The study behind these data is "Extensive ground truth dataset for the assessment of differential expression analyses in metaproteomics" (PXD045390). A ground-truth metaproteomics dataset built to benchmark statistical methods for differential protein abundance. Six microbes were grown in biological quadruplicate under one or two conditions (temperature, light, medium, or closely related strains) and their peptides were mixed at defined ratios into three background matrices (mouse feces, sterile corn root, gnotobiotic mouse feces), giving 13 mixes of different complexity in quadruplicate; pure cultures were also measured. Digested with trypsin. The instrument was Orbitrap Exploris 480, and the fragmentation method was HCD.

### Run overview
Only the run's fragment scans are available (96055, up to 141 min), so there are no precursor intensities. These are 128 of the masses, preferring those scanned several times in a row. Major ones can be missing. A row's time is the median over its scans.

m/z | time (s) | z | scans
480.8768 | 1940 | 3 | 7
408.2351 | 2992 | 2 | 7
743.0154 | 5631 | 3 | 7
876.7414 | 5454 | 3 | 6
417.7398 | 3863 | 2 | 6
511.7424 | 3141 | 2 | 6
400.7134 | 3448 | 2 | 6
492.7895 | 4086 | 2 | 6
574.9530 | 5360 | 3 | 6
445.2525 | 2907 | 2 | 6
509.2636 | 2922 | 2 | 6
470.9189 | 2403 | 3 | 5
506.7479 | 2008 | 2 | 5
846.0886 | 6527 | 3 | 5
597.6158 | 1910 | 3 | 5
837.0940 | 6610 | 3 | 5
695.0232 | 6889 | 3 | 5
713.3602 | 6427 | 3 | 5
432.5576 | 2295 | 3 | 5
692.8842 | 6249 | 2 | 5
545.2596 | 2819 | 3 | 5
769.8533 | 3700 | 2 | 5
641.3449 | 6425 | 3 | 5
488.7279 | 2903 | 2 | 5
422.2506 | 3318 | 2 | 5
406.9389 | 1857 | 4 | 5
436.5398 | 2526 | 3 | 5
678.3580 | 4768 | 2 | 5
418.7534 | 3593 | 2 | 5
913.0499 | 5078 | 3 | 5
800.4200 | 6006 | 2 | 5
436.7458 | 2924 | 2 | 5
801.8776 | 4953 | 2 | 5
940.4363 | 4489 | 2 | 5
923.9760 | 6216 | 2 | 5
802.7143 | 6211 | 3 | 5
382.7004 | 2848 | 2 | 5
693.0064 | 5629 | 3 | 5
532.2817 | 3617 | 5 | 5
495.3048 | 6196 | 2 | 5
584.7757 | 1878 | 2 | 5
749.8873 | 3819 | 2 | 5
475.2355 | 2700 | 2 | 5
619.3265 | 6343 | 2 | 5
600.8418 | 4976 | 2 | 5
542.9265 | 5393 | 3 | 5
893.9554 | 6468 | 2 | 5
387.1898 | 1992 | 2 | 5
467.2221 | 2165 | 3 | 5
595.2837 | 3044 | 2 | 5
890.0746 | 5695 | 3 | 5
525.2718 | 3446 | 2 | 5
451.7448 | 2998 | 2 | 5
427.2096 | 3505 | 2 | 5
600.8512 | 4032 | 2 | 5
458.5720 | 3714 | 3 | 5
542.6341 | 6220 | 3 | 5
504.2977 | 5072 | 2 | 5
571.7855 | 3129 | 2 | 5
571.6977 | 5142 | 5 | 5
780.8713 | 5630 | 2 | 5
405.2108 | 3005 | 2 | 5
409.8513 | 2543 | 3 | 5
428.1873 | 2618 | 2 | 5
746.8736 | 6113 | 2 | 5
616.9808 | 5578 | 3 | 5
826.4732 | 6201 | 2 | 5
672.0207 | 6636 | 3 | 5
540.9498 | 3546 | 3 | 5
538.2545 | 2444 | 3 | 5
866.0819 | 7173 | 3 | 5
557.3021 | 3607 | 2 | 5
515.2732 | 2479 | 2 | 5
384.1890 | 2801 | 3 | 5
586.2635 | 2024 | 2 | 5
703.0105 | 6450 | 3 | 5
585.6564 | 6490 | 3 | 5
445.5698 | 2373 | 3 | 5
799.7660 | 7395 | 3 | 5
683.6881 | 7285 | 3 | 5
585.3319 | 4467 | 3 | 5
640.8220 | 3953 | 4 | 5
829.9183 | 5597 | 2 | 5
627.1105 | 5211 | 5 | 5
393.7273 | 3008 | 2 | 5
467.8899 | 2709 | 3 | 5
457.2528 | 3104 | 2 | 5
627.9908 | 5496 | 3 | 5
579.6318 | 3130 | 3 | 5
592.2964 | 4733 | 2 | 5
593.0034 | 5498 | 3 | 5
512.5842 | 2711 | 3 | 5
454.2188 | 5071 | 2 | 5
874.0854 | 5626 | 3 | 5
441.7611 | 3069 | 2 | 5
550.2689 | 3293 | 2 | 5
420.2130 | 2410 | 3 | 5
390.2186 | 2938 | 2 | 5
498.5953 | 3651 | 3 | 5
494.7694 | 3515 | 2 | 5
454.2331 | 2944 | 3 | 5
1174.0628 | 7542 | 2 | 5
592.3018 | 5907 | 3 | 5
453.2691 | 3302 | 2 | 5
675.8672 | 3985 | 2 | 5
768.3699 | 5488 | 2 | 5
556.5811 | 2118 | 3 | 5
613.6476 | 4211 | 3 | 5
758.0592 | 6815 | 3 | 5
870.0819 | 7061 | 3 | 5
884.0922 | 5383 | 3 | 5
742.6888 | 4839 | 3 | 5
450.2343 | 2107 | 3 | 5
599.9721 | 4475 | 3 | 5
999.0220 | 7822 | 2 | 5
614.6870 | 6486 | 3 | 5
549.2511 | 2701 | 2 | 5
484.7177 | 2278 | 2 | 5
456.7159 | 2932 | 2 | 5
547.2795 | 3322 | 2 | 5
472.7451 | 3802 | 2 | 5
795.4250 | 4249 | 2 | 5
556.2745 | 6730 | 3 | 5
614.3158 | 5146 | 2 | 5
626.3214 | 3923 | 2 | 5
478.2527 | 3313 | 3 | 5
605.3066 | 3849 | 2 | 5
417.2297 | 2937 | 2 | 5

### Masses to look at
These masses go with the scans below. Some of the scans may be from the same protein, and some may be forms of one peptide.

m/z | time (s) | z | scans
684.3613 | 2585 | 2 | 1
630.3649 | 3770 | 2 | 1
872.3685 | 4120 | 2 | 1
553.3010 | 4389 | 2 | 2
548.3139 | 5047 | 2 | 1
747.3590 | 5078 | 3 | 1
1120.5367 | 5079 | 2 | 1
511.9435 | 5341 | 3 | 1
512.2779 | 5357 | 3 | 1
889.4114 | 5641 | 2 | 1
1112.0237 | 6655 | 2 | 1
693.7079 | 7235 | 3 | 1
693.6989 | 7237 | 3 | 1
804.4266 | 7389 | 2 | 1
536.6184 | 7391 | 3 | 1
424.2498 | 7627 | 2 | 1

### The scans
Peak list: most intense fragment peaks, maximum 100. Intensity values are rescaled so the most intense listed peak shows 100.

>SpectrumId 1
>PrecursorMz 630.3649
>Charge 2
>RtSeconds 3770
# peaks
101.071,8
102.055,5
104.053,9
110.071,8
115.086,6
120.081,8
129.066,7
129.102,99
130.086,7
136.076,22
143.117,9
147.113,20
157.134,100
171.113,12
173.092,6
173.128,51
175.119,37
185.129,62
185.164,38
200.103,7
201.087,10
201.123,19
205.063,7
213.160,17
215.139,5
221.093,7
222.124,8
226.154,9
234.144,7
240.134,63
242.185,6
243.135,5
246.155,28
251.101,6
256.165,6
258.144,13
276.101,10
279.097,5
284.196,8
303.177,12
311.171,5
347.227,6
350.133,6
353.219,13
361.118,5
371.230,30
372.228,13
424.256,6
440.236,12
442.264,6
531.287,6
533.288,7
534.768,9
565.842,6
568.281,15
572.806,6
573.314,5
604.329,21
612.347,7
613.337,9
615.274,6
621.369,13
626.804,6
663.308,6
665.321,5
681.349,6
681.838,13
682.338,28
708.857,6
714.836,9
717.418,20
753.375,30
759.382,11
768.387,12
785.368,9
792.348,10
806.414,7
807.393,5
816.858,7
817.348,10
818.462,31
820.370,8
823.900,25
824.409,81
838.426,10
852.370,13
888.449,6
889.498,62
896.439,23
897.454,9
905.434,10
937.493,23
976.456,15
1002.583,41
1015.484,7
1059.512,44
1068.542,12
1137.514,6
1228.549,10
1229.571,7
Proposed peptide: EKIATIAADLSK (99%)
Source protein: Aminopeptidase (RL3284, Q1ME54, Rhizobium johnstonii)
Matched peaks:
- 147.113: y1
- 234.144: y2
- 347.227: y3
- 533.288: y5
- 604.329: y6
- 717.418: y7
- 818.462: y8
- 889.498: y9
- 1002.583: y10
- 565.842: y11++
- 258.144: b2
- 371.230: b3
- 442.264: b4
- 129.102: y1-H2O
- 130.086: y1-NH3
- 240.134: b2-H2O
- 353.219: b3-H2O
- 424.256: b4-H2O
- 102.055: a1
Looks chimeric with: ALAGM(ox)AEC(cam)MIAANQHQR/3 at m/z 629.96, with y1 175.119, b2 185.129, b3 256.165, y2 303.177, y3 440.236, y5 682.338, y6 753.375, y7 824.409, y8 937.493, y9 1068.542

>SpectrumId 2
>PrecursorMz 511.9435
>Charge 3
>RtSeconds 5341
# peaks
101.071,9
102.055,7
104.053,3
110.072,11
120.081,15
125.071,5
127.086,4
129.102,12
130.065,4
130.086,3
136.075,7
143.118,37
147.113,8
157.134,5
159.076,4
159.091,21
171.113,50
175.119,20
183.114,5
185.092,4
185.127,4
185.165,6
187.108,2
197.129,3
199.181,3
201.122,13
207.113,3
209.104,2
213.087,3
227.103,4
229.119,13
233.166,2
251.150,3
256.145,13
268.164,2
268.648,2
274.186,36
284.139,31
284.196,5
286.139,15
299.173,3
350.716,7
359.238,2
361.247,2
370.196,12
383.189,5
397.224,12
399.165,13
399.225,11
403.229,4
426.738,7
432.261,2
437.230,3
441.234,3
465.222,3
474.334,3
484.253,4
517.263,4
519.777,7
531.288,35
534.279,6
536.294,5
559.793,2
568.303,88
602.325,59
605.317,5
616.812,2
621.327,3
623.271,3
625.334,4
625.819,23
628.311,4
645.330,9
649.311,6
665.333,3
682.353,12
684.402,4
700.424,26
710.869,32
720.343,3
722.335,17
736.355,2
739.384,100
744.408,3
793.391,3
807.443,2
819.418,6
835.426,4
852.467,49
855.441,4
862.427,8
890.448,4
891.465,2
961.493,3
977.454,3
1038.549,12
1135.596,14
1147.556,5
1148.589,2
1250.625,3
Proposed peptide: LGIDPWLHAGAEVR (99%)
Source protein: Aminopeptidase (RL3284, Q1ME54, Rhizobium johnstonii)
Matched peaks:
- 175.119: y1
- 274.186: y2
- 403.229: y3
- 531.288: y5
- 602.325: y6
- 739.384: y7
- 370.196: y7++
- 852.467: y8
- 426.738: y8++
- 1038.549: y9
- 519.777: y9++
- 1135.596: y10
- 568.303: y10++
- 1250.625: y11
- 625.819: y11++
- 710.869: y13++
- 171.113: b2
- 284.196: b3
- 399.225: b4
- 682.353: b6
- 559.793: y10-NH3++
- 616.812: y11-H2O++
- 143.118: a2
- 185.092: int DP-CO
- 201.122: int ID-CO
- 209.104: int HA
- 213.087: int DP
- 229.119: int ID
- 251.150: int LH
- 256.145: int PW-CO
- 284.139: int PW
- 286.139: int GID
- 383.189: int GIDP
- 397.224: int PWL
- 399.165: int DPW
- 437.230: int WLH
- 534.279: int PWLH
- 605.317: int PWLHA
- 102.055: E immonium
- 110.072: H immonium
- 159.091: W immonium

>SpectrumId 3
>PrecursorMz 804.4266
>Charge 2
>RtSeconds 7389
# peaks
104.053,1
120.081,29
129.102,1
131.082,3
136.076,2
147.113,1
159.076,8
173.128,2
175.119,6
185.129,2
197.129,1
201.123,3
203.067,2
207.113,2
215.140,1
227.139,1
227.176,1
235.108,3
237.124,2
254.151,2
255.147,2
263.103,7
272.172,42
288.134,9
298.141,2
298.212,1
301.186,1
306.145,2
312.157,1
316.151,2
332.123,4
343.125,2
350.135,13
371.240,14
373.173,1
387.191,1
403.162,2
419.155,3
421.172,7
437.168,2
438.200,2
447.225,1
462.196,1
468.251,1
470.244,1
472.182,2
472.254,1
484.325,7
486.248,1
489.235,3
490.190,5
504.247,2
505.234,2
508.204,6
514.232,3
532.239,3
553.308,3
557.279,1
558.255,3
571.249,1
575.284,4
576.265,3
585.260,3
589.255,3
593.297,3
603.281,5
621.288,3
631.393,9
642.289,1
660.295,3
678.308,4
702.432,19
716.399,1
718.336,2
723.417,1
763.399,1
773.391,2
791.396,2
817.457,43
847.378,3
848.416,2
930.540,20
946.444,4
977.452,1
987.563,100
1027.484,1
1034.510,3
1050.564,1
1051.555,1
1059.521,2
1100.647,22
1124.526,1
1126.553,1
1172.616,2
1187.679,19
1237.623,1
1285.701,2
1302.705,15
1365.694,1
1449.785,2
Proposed peptide: ASFDSLGIDAFLVPR (99%)
Source protein: Aminopeptidase (RL3284, Q1ME54, Rhizobium johnstonii)
Matched peaks:
- 175.119: y1
- 272.172: y2
- 371.240: y3
- 484.325: y4
- 631.393: y5
- 702.432: y6
- 817.457: y7
- 930.540: y8
- 987.563: y9
- 1100.647: y10
- 1187.679: y11
- 1302.705: y12
- 1449.785: y13
- 159.076: b2
- 306.145: b3
- 421.172: b4
- 508.204: b5
- 621.288: b6
- 678.308: b7
- 791.396: b8
- 977.452: b10
- 1124.526: b11
- 255.147: y2-NH3
- 288.134: b3-H2O
- 403.162: b4-H2O
- 490.190: b5-H2O
- 603.281: b6-H2O
- 660.295: b7-H2O
- 131.082: a2
- 593.297: a6
- 763.399: a8
- 173.128: int SL-CO
- 197.129: int VP
- 201.123: int SL
- 203.067: int DS
- 207.113: int SF-CO
- 235.108: int SF
- 263.103: int FD
- 298.141: int DSL-H2O
- 316.151: int DSL
- 332.123: int SFD-H2O
- 350.135: int SFD
- 373.173: int DSLG
- 437.168: int SFDS
- 447.225: int IDAF
- 120.081: F immonium

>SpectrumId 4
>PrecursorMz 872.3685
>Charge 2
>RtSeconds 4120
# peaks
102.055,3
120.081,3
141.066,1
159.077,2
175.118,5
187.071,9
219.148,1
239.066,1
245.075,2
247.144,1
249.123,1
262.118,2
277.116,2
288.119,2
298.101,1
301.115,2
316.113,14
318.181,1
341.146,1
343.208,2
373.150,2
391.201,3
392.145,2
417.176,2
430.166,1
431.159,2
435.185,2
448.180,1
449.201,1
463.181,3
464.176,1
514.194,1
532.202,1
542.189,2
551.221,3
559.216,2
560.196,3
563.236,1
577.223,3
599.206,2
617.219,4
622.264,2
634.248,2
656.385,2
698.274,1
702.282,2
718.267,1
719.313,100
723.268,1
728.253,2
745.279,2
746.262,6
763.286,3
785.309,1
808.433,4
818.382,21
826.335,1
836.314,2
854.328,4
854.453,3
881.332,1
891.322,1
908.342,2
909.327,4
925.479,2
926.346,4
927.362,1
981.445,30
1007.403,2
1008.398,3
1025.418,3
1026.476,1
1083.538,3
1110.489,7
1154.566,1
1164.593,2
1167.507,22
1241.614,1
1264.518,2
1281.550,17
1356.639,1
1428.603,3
Proposed peptide: ADEFNGEYVPAC(cam)SER (99%)
Source protein: Aminopeptidase (RL3284, Q1ME54, Rhizobium johnstonii)
Matched peaks:
- 175.118: y1
- 551.221: y4
- 622.264: y5
- 719.313: y6
- 818.382: y7
- 981.445: y8
- 1110.489: y9
- 1167.507: y10
- 1281.550: y11
- 187.071: b2
- 316.113: b3
- 463.181: b4
- 577.223: b5
- 634.248: b6
- 763.286: b7
- 926.346: b8
- 1025.418: b9
- 702.282: y6-NH3
- 1264.518: y11-NH3
- 298.101: b3-H2O
- 559.216: b5-H2O
- 560.196: b5-NH3
- 617.219: b6-NH3
- 745.279: b7-H2O
- 746.262: b7-NH3
- 908.342: b8-H2O
- 909.327: b8-NH3
- 1007.403: b9-H2O
- 1008.398: b9-NH3
- 159.077: a2
- 288.119: a3
- 435.185: a4
- 245.075: int DE
- 249.123: int EF-CO
- 262.118: int FN
- 277.116: int EF
- 301.115: int NGE
- 392.145: int DEF
- 448.180: int EFNG
- 449.201: int GEYV
- 464.176: int NGEY
- 102.055: E immonium
- 120.081: F immonium

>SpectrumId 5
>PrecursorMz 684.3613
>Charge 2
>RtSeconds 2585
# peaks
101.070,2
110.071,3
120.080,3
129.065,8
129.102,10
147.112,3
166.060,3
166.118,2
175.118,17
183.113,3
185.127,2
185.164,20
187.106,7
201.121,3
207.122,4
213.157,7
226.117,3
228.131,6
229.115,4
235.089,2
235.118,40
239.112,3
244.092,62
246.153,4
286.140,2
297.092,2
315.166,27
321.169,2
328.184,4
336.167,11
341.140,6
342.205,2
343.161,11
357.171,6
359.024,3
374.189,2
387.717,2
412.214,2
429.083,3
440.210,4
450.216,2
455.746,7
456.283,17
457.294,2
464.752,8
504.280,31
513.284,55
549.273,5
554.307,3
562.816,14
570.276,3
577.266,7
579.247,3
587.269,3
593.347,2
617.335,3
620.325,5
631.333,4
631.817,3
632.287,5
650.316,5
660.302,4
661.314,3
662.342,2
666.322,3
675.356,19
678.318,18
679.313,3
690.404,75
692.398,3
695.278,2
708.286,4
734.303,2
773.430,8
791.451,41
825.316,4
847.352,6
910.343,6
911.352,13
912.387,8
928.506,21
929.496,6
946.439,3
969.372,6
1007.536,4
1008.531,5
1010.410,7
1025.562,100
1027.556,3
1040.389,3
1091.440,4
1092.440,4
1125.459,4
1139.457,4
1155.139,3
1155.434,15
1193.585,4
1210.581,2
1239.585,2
Proposed peptide: GADVPHTPHPLAR (99%)
Source protein: Aminopeptidase (RL3284, Q1ME54, Rhizobium johnstonii)
Matched peaks:
- 175.118: y1
- 246.153: y2
- 456.283: y4
- 593.347: y5
- 690.404: y6
- 791.451: y7
- 928.506: y8
- 464.752: y8++
- 1025.562: y9
- 513.284: y9++
- 562.816: y10++
- 620.325: y11++
- 129.065: b2
- 244.092: b3
- 343.161: b4
- 440.210: b5
- 577.266: b6
- 678.318: b7
- 1193.585: b12
- 342.205: y3-NH3
- 773.430: y7-H2O
- 387.717: y7-NH3++
- 455.746: y8-H2O++
- 1007.536: y9-H2O
- 1008.531: y9-NH3
- 504.280: y9-H2O++
- 554.307: y10-NH3++
- 660.302: b7-H2O
- 101.070: a2
- 315.166: a4
- 412.214: a5
- 549.273: a6
- 675.356: precursor-H2O++
- 185.127: int LA
- 207.122: int PH-CO
- 235.118: int PH
- 239.112: int HT
- 286.140: int ADV
- 336.167: int PHT
- 570.276: int PHTPH
- 110.071: H immonium
Looks chimeric with: LVDANM(ox)EEESSK/2 at m/z 684.30, with y1 147.112, b2 213.157, b3 328.184, y4 450.216, y8 969.372, y10 1155.434

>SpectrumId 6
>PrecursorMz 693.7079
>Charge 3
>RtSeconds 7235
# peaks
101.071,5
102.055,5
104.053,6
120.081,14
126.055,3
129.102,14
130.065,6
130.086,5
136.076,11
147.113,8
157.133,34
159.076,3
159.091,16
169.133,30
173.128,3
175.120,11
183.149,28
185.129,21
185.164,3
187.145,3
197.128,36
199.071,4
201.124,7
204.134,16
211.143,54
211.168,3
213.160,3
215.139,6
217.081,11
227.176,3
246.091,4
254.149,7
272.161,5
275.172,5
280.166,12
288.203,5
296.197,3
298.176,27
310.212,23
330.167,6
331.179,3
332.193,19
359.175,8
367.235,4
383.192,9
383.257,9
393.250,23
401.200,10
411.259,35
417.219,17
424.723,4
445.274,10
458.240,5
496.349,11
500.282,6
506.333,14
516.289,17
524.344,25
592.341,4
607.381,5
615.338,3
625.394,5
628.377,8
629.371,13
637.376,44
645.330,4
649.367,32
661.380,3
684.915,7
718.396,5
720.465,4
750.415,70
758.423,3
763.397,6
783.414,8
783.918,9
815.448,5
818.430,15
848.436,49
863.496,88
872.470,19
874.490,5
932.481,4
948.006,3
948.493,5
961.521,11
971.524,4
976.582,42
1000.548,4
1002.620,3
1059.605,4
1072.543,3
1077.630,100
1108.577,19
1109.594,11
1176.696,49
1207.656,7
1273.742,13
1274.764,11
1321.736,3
Proposed peptide: ALSEIGGMLVFLPHNPLDR (99%)
Source protein: Aminopeptidase (RL3284, Q1ME54, Rhizobium johnstonii)
Matched peaks:
- 175.120: y1
- 500.282: y4
- 848.436: y7
- 424.723: y7++
- 961.521: y8
- 1108.577: y9
- 1207.656: y10
- 783.414: y14++
- 948.006: y17++
- 185.129: b2
- 272.161: b3
- 401.200: b4
- 971.524: b10
- 254.149: b3-H2O
- 383.192: b4-H2O
- 157.133: a2
- 102.055: E immonium
- 104.053: M immonium
- 120.081: F immonium
- 783.918: y14++ iso1

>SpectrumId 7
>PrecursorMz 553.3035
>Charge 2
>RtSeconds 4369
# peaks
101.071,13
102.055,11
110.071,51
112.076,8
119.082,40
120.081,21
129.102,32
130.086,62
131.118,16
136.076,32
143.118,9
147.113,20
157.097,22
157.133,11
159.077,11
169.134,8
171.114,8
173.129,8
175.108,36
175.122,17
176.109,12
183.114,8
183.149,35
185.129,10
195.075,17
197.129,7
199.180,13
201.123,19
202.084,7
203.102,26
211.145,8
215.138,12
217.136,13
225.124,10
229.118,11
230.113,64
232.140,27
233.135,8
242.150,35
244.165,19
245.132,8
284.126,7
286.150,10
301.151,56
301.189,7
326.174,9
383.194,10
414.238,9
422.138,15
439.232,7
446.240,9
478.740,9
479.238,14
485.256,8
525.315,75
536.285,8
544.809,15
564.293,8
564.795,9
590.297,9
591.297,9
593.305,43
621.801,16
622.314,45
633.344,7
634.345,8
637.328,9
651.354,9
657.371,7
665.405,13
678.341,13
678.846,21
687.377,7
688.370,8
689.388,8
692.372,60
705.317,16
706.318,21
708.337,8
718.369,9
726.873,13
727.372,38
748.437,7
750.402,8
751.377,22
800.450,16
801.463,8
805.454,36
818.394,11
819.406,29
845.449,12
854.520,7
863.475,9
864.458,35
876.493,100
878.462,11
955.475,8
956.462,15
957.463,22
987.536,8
Proposed peptide: TQAIVFVDGR (99%)
Source protein: Aminopeptidase (RL3284, Q1ME54, Rhizobium johnstonii)
Matched peaks:
- 232.140: y2
- 446.240: y4
- 593.305: y5
- 692.372: y6
- 805.454: y7
- 876.493: y8
- 230.113: b2
- 301.151: b3
- 414.238: b4
- 284.126: b3-NH3
- 101.071: Q immonium
- 120.081: F immonium

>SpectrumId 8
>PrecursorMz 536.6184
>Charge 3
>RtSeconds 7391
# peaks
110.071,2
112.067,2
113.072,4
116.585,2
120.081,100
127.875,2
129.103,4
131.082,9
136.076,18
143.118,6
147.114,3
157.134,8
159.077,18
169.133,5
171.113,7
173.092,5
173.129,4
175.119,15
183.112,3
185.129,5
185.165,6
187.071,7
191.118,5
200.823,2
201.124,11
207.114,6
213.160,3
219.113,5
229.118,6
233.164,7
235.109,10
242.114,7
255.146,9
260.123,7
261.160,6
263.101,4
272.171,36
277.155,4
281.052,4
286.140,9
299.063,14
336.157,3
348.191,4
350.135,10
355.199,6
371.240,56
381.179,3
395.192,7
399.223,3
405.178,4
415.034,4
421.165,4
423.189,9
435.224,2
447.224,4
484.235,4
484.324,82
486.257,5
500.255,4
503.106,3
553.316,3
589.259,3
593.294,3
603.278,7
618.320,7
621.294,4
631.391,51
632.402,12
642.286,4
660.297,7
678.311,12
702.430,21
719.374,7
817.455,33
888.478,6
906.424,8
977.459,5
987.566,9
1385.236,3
The same neutral mass as scan 3, in a different charge state and at about the same time. The peaks in common include that scan's y1, y2, y3, y4, y5, y6, y7 and y9.
Proposed peptide: ASFDSLGIDAFLVPR (99%)
Source protein: Aminopeptidase (RL3284, Q1ME54, Rhizobium johnstonii)
Matched peaks:
- 175.119: y1
- 272.171: y2
- 371.240: y3
- 484.324: y4
- 631.391: y5
- 702.430: y6
- 817.455: y7
- 987.566: y9
- 159.077: b2
- 421.165: b4
- 621.294: b6
- 678.311: b7
- 906.424: b9
- 977.459: b10
- 255.146: y2-NH3
- 603.278: b6-H2O
- 660.297: b7-H2O
- 131.082: a2
- 593.294: a6
- 143.118: int LG-CO
- 171.113: int LG
- 173.129: int SL-CO
- 183.112: int SL-H2O
- 185.165: int LV-CO
- 187.071: int DA
- 191.118: int AF-CO
- 201.124: int SL
- 207.114: int SF-CO
- 213.160: int LV
- 219.113: int AF
- 229.118: int ID
- 233.164: int FL-CO
- 235.109: int SF
- 261.160: int FL
- 263.101: int FD
- 286.140: int GID
- 350.135: int SFD
- 399.223: int LGID
- 447.224: int IDAF
- 120.081: F immonium

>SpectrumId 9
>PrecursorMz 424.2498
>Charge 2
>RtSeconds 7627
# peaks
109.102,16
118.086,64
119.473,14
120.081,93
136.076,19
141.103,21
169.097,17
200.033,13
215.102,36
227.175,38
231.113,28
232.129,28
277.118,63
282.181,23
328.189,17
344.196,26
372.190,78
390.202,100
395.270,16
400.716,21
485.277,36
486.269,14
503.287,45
Proposed peptide: EFLLLNV (99%)
Source protein: Glutamine synthetase (RL0755, Q1MLA4, Rhizobium johnstonii)
Matched peaks:
- 118.086: y1
- 232.129: y2
- 277.118: b2
- 390.202: b3
- 503.287: b4
- 215.102: y2-NH3
- 328.189: y3-NH3
- 372.190: b3-H2O
- 485.277: b4-H2O
- 227.175: int LL
- 120.081: F immonium

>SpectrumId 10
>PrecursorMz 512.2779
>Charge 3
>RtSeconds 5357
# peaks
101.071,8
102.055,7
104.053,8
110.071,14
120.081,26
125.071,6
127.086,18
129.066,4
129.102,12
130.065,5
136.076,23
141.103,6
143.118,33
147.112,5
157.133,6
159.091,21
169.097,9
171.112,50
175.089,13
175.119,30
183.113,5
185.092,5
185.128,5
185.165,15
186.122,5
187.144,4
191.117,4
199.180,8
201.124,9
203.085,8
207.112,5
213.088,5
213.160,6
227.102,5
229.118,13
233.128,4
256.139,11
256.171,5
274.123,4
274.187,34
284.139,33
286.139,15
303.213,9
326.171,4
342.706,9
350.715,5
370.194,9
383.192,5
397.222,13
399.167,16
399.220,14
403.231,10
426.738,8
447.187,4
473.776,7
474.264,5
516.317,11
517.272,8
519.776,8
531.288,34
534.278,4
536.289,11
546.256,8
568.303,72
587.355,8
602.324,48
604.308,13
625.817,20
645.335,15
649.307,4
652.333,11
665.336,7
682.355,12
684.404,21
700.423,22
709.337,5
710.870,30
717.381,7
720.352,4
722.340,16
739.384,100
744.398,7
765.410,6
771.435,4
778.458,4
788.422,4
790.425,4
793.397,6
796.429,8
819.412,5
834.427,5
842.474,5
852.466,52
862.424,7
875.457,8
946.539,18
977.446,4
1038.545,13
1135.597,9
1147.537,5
Proposed peptide: LGIDPWLHAGAEVR selected as M+1 (99%)
Source protein: Aminopeptidase (RL3284, Q1ME54, Rhizobium johnstonii)
Matched peaks:
- 175.119: y1
- 274.187: y2
- 403.231: y3
- 474.264: y4
- 531.288: y5
- 602.324: y6
- 739.384: y7
- 370.194: y7++
- 852.466: y8
- 426.738: y8++
- 1038.545: y9
- 519.776: y9++
- 1135.597: y10
- 568.303: y10++
- 625.817: y11++
- 710.870: y13++
- 171.112: b2
- 399.220: b4
- 682.355: b6
- 143.118: a2
- 101.071: int AG-CO
- 129.066: int AG
- 185.092: int DP-CO
- 201.124: int ID-CO
- 213.088: int DP
- 229.118: int ID
- 284.139: int PW
- 286.139: int GID
- 326.171: int IDP
- 383.192: int GIDP
- 397.222: int PWL
- 399.167: int DPW
- 534.278: int PWLH
- 102.055: E immonium
- 110.071: H immonium
- 159.091: W immonium

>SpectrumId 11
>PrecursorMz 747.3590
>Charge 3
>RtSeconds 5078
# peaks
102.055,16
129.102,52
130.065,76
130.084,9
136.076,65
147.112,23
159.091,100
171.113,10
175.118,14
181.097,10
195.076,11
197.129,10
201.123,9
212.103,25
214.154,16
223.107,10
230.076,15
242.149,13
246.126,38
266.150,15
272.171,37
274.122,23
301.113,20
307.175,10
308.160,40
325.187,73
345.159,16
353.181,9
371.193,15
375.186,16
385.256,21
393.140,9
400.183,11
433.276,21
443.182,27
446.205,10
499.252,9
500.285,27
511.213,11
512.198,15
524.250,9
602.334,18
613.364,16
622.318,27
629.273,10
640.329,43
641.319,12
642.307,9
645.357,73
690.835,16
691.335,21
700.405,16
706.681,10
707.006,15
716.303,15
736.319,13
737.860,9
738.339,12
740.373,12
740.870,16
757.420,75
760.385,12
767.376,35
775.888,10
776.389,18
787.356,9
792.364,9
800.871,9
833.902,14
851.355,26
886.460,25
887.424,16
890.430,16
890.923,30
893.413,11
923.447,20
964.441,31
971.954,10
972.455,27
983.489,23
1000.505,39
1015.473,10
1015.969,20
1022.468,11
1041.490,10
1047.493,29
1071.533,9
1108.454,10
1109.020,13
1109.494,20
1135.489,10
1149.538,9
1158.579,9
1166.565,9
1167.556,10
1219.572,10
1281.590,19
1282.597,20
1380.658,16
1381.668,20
Proposed peptide: QIEPTAPTEDSANEGSIDLPR (99%)
Source protein: Glutamine synthetase (RL0755, Q1MLA4, Rhizobium johnstonii)
Matched peaks:
- 175.118: y1
- 272.171: y2
- 385.256: y3
- 500.285: y4
- 613.364: y5
- 700.405: y6
- 757.420: y7
- 886.460: y8
- 1000.505: y9
- 1071.533: y10
- 1158.579: y11
- 800.871: y15++
- 242.149: b2
- 371.193: b3
- 640.329: b6
- 983.489: y9-NH3
- 792.364: y15-NH3++
- 1047.493: y20-H2O++
- 353.181: b3-H2O
- 622.318: b6-H2O
- 214.154: a2
- 301.113: int NEG
- 102.055: E immonium
Looks chimeric with: NPIPPTM(ox)WSYNDAVVDDKYDPDASKK/4 at m/z 746.35, with y1 147.112, b2 212.103, b3 325.187, y4 433.276, y6 645.357, y7 760.385, b7 767.376, y8 923.447, y10 1166.565, y11 1281.590, y12 1380.658

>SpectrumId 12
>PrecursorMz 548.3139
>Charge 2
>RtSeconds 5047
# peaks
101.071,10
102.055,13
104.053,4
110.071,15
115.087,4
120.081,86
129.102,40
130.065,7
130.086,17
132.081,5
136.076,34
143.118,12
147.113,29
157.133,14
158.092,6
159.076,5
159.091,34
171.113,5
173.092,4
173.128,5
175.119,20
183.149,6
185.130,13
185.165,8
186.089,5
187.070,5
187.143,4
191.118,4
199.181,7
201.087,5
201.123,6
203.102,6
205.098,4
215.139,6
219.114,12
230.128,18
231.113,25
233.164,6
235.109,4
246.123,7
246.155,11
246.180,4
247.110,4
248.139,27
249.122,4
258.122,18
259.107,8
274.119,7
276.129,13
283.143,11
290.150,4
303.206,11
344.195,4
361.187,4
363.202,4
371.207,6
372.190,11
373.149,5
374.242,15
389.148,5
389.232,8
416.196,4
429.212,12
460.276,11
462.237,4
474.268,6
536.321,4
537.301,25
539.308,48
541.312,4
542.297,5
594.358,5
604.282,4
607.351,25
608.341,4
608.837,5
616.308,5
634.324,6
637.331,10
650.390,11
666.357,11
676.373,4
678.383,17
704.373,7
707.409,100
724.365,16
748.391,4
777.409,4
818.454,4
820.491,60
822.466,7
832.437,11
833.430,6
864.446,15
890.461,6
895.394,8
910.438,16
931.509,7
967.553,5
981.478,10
Proposed peptide: QFIGLYAGVK (99%)
Source protein: Glutamine synthetase (RL0755, Q1MLA4, Rhizobium johnstonii)
Matched peaks:
- 147.113: y1
- 246.180: y2
- 303.206: y3
- 374.242: y4
- 537.301: y5
- 650.390: y6
- 707.409: y7
- 820.491: y8
- 967.553: y9
- 276.129: b2
- 129.102: y1-H2O
- 130.086: y1-NH3
- 258.122: b2-H2O
- 259.107: b2-NH3
- 371.207: b3-H2O
- 372.190: b3-NH3
- 429.212: b4-NH3
- 541.312: b5-H2O
- 542.297: b5-NH3
- 704.373: b6-H2O
- 832.437: b8-H2O
- 833.430: b8-NH3
- 931.509: b9-H2O
- 101.071: a1
- 248.139: a2
- 539.308: precursor-H2O++
- 143.118: int IG-CO
- 171.113: int IG
- 235.109: int YA
- 120.081: F immonium
- 136.076: Y immonium
Looks chimeric with: IAWSYIDAR/2 at m/z 547.78, with y1 175.119, b2 185.130, y2 246.155, y4 474.268, y5 637.331, y6 724.365, y7 910.438, y8 981.478

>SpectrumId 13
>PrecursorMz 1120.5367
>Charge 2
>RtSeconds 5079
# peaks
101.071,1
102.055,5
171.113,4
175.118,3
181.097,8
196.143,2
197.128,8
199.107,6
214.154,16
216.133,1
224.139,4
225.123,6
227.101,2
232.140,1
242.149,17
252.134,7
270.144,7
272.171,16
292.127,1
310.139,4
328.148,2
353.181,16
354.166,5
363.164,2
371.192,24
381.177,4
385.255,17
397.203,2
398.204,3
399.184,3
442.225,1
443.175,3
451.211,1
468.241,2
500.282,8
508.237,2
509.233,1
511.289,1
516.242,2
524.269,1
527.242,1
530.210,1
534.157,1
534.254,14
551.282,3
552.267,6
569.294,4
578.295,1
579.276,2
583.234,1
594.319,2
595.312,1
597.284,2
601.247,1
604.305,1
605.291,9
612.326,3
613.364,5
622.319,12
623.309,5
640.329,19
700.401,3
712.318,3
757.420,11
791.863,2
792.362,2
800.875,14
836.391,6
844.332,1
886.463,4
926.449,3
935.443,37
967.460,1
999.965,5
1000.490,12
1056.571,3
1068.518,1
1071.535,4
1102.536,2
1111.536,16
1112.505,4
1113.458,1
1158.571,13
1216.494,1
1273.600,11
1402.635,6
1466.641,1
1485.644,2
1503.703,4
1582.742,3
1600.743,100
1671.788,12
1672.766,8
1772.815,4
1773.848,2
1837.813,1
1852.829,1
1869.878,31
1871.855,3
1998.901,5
Same neutral mass as scan 11, at another charge and at about the same time. Shared peaks include that scan's y4, y5, y6, y7, y8, y10, y11 and y15++.
Proposed peptide: QIEPTAPTEDSANEGSIDLPR (99%)
Source protein: Glutamine synthetase (RL0755, Q1MLA4, Rhizobium johnstonii)
Matched peaks:
- 175.118: y1
- 272.171: y2
- 385.255: y3
- 500.282: y4
- 613.364: y5
- 700.401: y6
- 757.420: y7
- 886.463: y8
- 1071.535: y10
- 1158.571: y11
- 1273.600: y12
- 1402.635: y13
- 1503.703: y14
- 1600.743: y15
- 800.875: y15++
- 1671.788: y16
- 836.391: y16++
- 1772.815: y17
- 1869.878: y18
- 935.443: y18++
- 1998.901: y19
- 999.965: y19++
- 242.149: b2
- 371.192: b3
- 468.241: b4
- 569.294: b5
- 640.329: b6
- 967.460: b9
- 1582.742: y15-H2O
- 791.863: y15-H2O++
- 792.362: y15-NH3++
- 224.139: b2-H2O
- 225.123: b2-NH3
- 353.181: b3-H2O
- 354.166: b3-NH3
- 551.282: b5-H2O
- 552.267: b5-NH3
- 622.319: b6-H2O
- 623.309: b6-NH3
- 1466.641: b14-NH3
- 1837.813: b18-H2O
- 101.071: a1
- 214.154: a2
- 1111.536: precursor-H2O++
- 171.113: int PT-CO
- 181.097: int PT-H2O
- 199.107: int PT
- 227.101: int EP
- 252.134: int PTA-H2O
- 270.144: int PTA
- 310.139: int EPT-H2O
- 328.148: int EPT
- 399.184: int EPTA
- 443.175: int PTED
- 530.210: int PTEDS
- 597.284: int PTAPTE
- 601.247: int PTEDSA
- 102.055: E immonium

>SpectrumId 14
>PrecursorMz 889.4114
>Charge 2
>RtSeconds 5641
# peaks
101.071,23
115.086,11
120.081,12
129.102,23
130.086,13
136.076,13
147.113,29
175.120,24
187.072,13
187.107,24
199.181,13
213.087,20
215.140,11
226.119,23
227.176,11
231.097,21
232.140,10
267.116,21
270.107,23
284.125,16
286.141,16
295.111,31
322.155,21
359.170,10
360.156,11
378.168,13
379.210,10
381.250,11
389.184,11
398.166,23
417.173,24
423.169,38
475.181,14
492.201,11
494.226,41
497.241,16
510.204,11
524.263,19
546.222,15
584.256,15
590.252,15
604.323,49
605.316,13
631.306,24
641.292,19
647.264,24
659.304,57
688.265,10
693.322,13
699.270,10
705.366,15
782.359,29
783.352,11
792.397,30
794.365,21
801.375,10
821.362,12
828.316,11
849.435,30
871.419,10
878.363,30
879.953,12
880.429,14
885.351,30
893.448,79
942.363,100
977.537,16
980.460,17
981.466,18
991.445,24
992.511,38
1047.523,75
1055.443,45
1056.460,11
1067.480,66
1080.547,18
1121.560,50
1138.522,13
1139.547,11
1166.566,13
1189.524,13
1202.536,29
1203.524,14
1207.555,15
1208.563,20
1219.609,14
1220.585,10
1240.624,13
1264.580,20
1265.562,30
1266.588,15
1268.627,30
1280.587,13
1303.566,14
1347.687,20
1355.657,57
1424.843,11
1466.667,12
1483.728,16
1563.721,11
Proposed peptide: MYQSFEVTSTPQFGR (85%); or M(ox)FQSFEVTSTPQFGR (5%)
The fragments do not clearly separate these candidates.
Matched peaks (first sequence):
- 175.120: y1
- 232.140: y2
- 379.210: y3
- 604.323: y5
- 705.366: y6
- 792.397: y7
- 893.448: y8
- 992.511: y9
- 1121.560: y10
- 1268.627: y11
- 1355.657: y12
- 1483.728: y13
- 295.111: b2
- 423.169: b3
- 510.204: b4
- 1055.443: b9-H2O
- 267.116: a2
- 286.141: int STP
- 101.071: Q immonium
- 120.081: F immonium
- 136.076: Y immonium

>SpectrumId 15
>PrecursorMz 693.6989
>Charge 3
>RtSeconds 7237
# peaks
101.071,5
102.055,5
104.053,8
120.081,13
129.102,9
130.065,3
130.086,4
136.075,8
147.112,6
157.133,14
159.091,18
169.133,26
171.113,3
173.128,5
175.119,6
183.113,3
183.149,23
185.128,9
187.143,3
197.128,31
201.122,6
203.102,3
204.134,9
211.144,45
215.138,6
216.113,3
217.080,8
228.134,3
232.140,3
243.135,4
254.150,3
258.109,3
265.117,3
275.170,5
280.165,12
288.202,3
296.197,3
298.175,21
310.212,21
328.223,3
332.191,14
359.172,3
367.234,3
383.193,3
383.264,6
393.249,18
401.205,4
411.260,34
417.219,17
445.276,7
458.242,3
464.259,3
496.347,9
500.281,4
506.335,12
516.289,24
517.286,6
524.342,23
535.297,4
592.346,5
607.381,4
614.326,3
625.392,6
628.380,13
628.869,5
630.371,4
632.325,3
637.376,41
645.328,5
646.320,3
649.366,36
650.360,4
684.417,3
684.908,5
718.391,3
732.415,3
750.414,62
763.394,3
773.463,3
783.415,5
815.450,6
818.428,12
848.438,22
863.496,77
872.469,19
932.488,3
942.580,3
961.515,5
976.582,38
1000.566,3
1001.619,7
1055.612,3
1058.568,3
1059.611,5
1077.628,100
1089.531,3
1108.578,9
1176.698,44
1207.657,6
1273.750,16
The same precursor as scan 6 and at about the same time. Shared peaks include scan 6's b4, y1, y4, y7, y8, y9, y10 and y14++.
Proposed peptide: ALSEIGGMLVFLPHNPLDR (90%)
Source protein: Aminopeptidase (RL3284, Q1ME54, Rhizobium johnstonii)
Matched peaks:
- 175.119: y1
- 500.281: y4
- 614.326: y5
- 848.438: y7
- 961.515: y8
- 1108.578: y9
- 1207.657: y10
- 783.415: y14++
- 185.128: b2
- 401.205: b4
- 254.150: b3-H2O
- 383.193: b4-H2O
- 157.133: a2
- 102.055: E immonium
- 104.053: M immonium
- 120.081: F immonium

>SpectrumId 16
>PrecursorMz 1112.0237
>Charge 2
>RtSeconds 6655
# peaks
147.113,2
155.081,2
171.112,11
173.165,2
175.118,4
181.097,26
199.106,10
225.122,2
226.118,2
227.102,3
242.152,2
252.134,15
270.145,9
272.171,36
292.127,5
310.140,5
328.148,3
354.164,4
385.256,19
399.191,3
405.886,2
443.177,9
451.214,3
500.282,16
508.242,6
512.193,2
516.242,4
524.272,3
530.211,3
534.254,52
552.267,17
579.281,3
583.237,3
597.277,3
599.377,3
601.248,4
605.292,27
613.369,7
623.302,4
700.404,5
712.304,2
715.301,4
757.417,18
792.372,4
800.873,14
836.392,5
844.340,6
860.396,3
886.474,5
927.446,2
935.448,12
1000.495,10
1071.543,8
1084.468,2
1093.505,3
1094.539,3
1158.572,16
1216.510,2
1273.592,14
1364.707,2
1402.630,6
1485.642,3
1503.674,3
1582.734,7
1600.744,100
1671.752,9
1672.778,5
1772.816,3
Against scan 11, this peptide measures about 17.02 Da lighter. The peaks in common include that scan's y5, y6, y7, y8, y9, y10, y11 and y15++. Shifted by that mass: scan 11's b2 to 225.122, b3 to 354.164, b6 to 623.302.
Proposed peptide: (pyro)-QIEPTAPTEDSANEGSIDLPR (99%)
Source protein: Glutamine synthetase (RL0755, Q1MLA4, Rhizobium johnstonii)
Matched peaks:
- 175.118: y1
- 272.171: y2
- 385.256: y3
- 500.282: y4
- 613.369: y5
- 700.404: y6
- 757.417: y7
- 886.474: y8
- 1000.495: y9
- 1071.543: y10
- 1158.572: y11
- 1273.592: y12
- 1402.630: y13
- 1503.674: y14
- 1600.744: y15
- 800.873: y15++
- 1671.752: y16
- 836.392: y16++
- 1772.816: y17
- 935.448: y18++
- 225.122: b2
- 354.164: b3
- 451.214: b4
- 552.267: b5
- 623.302: b6
- 1582.734: y15-H2O
- 792.372: y15-NH3++
- 534.254: b5-H2O
- 605.292: b6-H2O
- 524.272: a5
- 171.112: int PT-CO
- 181.097: int PT-H2O
- 199.106: int PT
- 227.102: int EP
- 252.134: int PTA-H2O
- 270.145: int PTA
- 310.140: int EPT-H2O
- 328.148: int EPT
- 443.177: int PTED
- 530.211: int PTEDS
- 601.248: int PTEDSA

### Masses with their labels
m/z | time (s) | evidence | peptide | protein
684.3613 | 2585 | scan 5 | GADVPHTPHPLAR | Aminopeptidase (Q1ME54)
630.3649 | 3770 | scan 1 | EKIATIAADLSK | Aminopeptidase (Q1ME54)
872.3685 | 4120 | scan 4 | ADEFNGEYVPAC(cam)SER | Aminopeptidase (Q1ME54)
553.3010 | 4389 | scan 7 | TQAIVFVDGR | Aminopeptidase (Q1ME54)
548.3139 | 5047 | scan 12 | QFIGLYAGVK | Glutamine synthetase (Q1MLA4)
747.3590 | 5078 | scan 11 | QIEPTAPTEDSANEGSIDLPR | Glutamine synthetase (Q1MLA4)
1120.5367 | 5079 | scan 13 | QIEPTAPTEDSANEGSIDLPR | Glutamine synthetase (Q1MLA4)
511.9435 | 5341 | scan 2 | LGIDPWLHAGAEVR | Aminopeptidase (Q1ME54)
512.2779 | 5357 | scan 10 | LGIDPWLHAGAEVR selected as M+1 | Aminopeptidase (Q1ME54)
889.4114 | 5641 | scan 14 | MYQSFEVTSTPQFGR | -
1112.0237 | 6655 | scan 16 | (pyro)-QIEPTAPTEDSANEGSIDLPR | Glutamine synthetase (Q1MLA4)
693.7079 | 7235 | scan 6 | ALSEIGGMLVFLPHNPLDR | Aminopeptidase (Q1ME54)
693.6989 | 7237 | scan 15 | ALSEIGGMLVFLPHNPLDR | Aminopeptidase (Q1ME54)
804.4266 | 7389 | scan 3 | ASFDSLGIDAFLVPR | Aminopeptidase (Q1ME54)
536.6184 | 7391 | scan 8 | ASFDSLGIDAFLVPR | Aminopeptidase (Q1ME54)
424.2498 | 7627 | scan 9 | EFLLLNV | Glutamine synthetase (Q1MLA4)

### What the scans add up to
- Scans 1, 2, 3, 4, 5, 6, 7, 8, 10 and 15: 7 peptides of Aminopeptidase (RL3284, Q1ME54, Rhizobium johnstonii). These scans cover residues 23-52, 71-80, 118-131, 136-154, 181-192 and 214-226 of its 611 residues.
- Scans 9, 11, 12, 13 and 16: 3 peptides of Glutamine synthetase (RL0755, Q1MLA4, Rhizobium johnstonii). These scans cover residues 404-424, 446-455 and 472-478 of its 478 residues.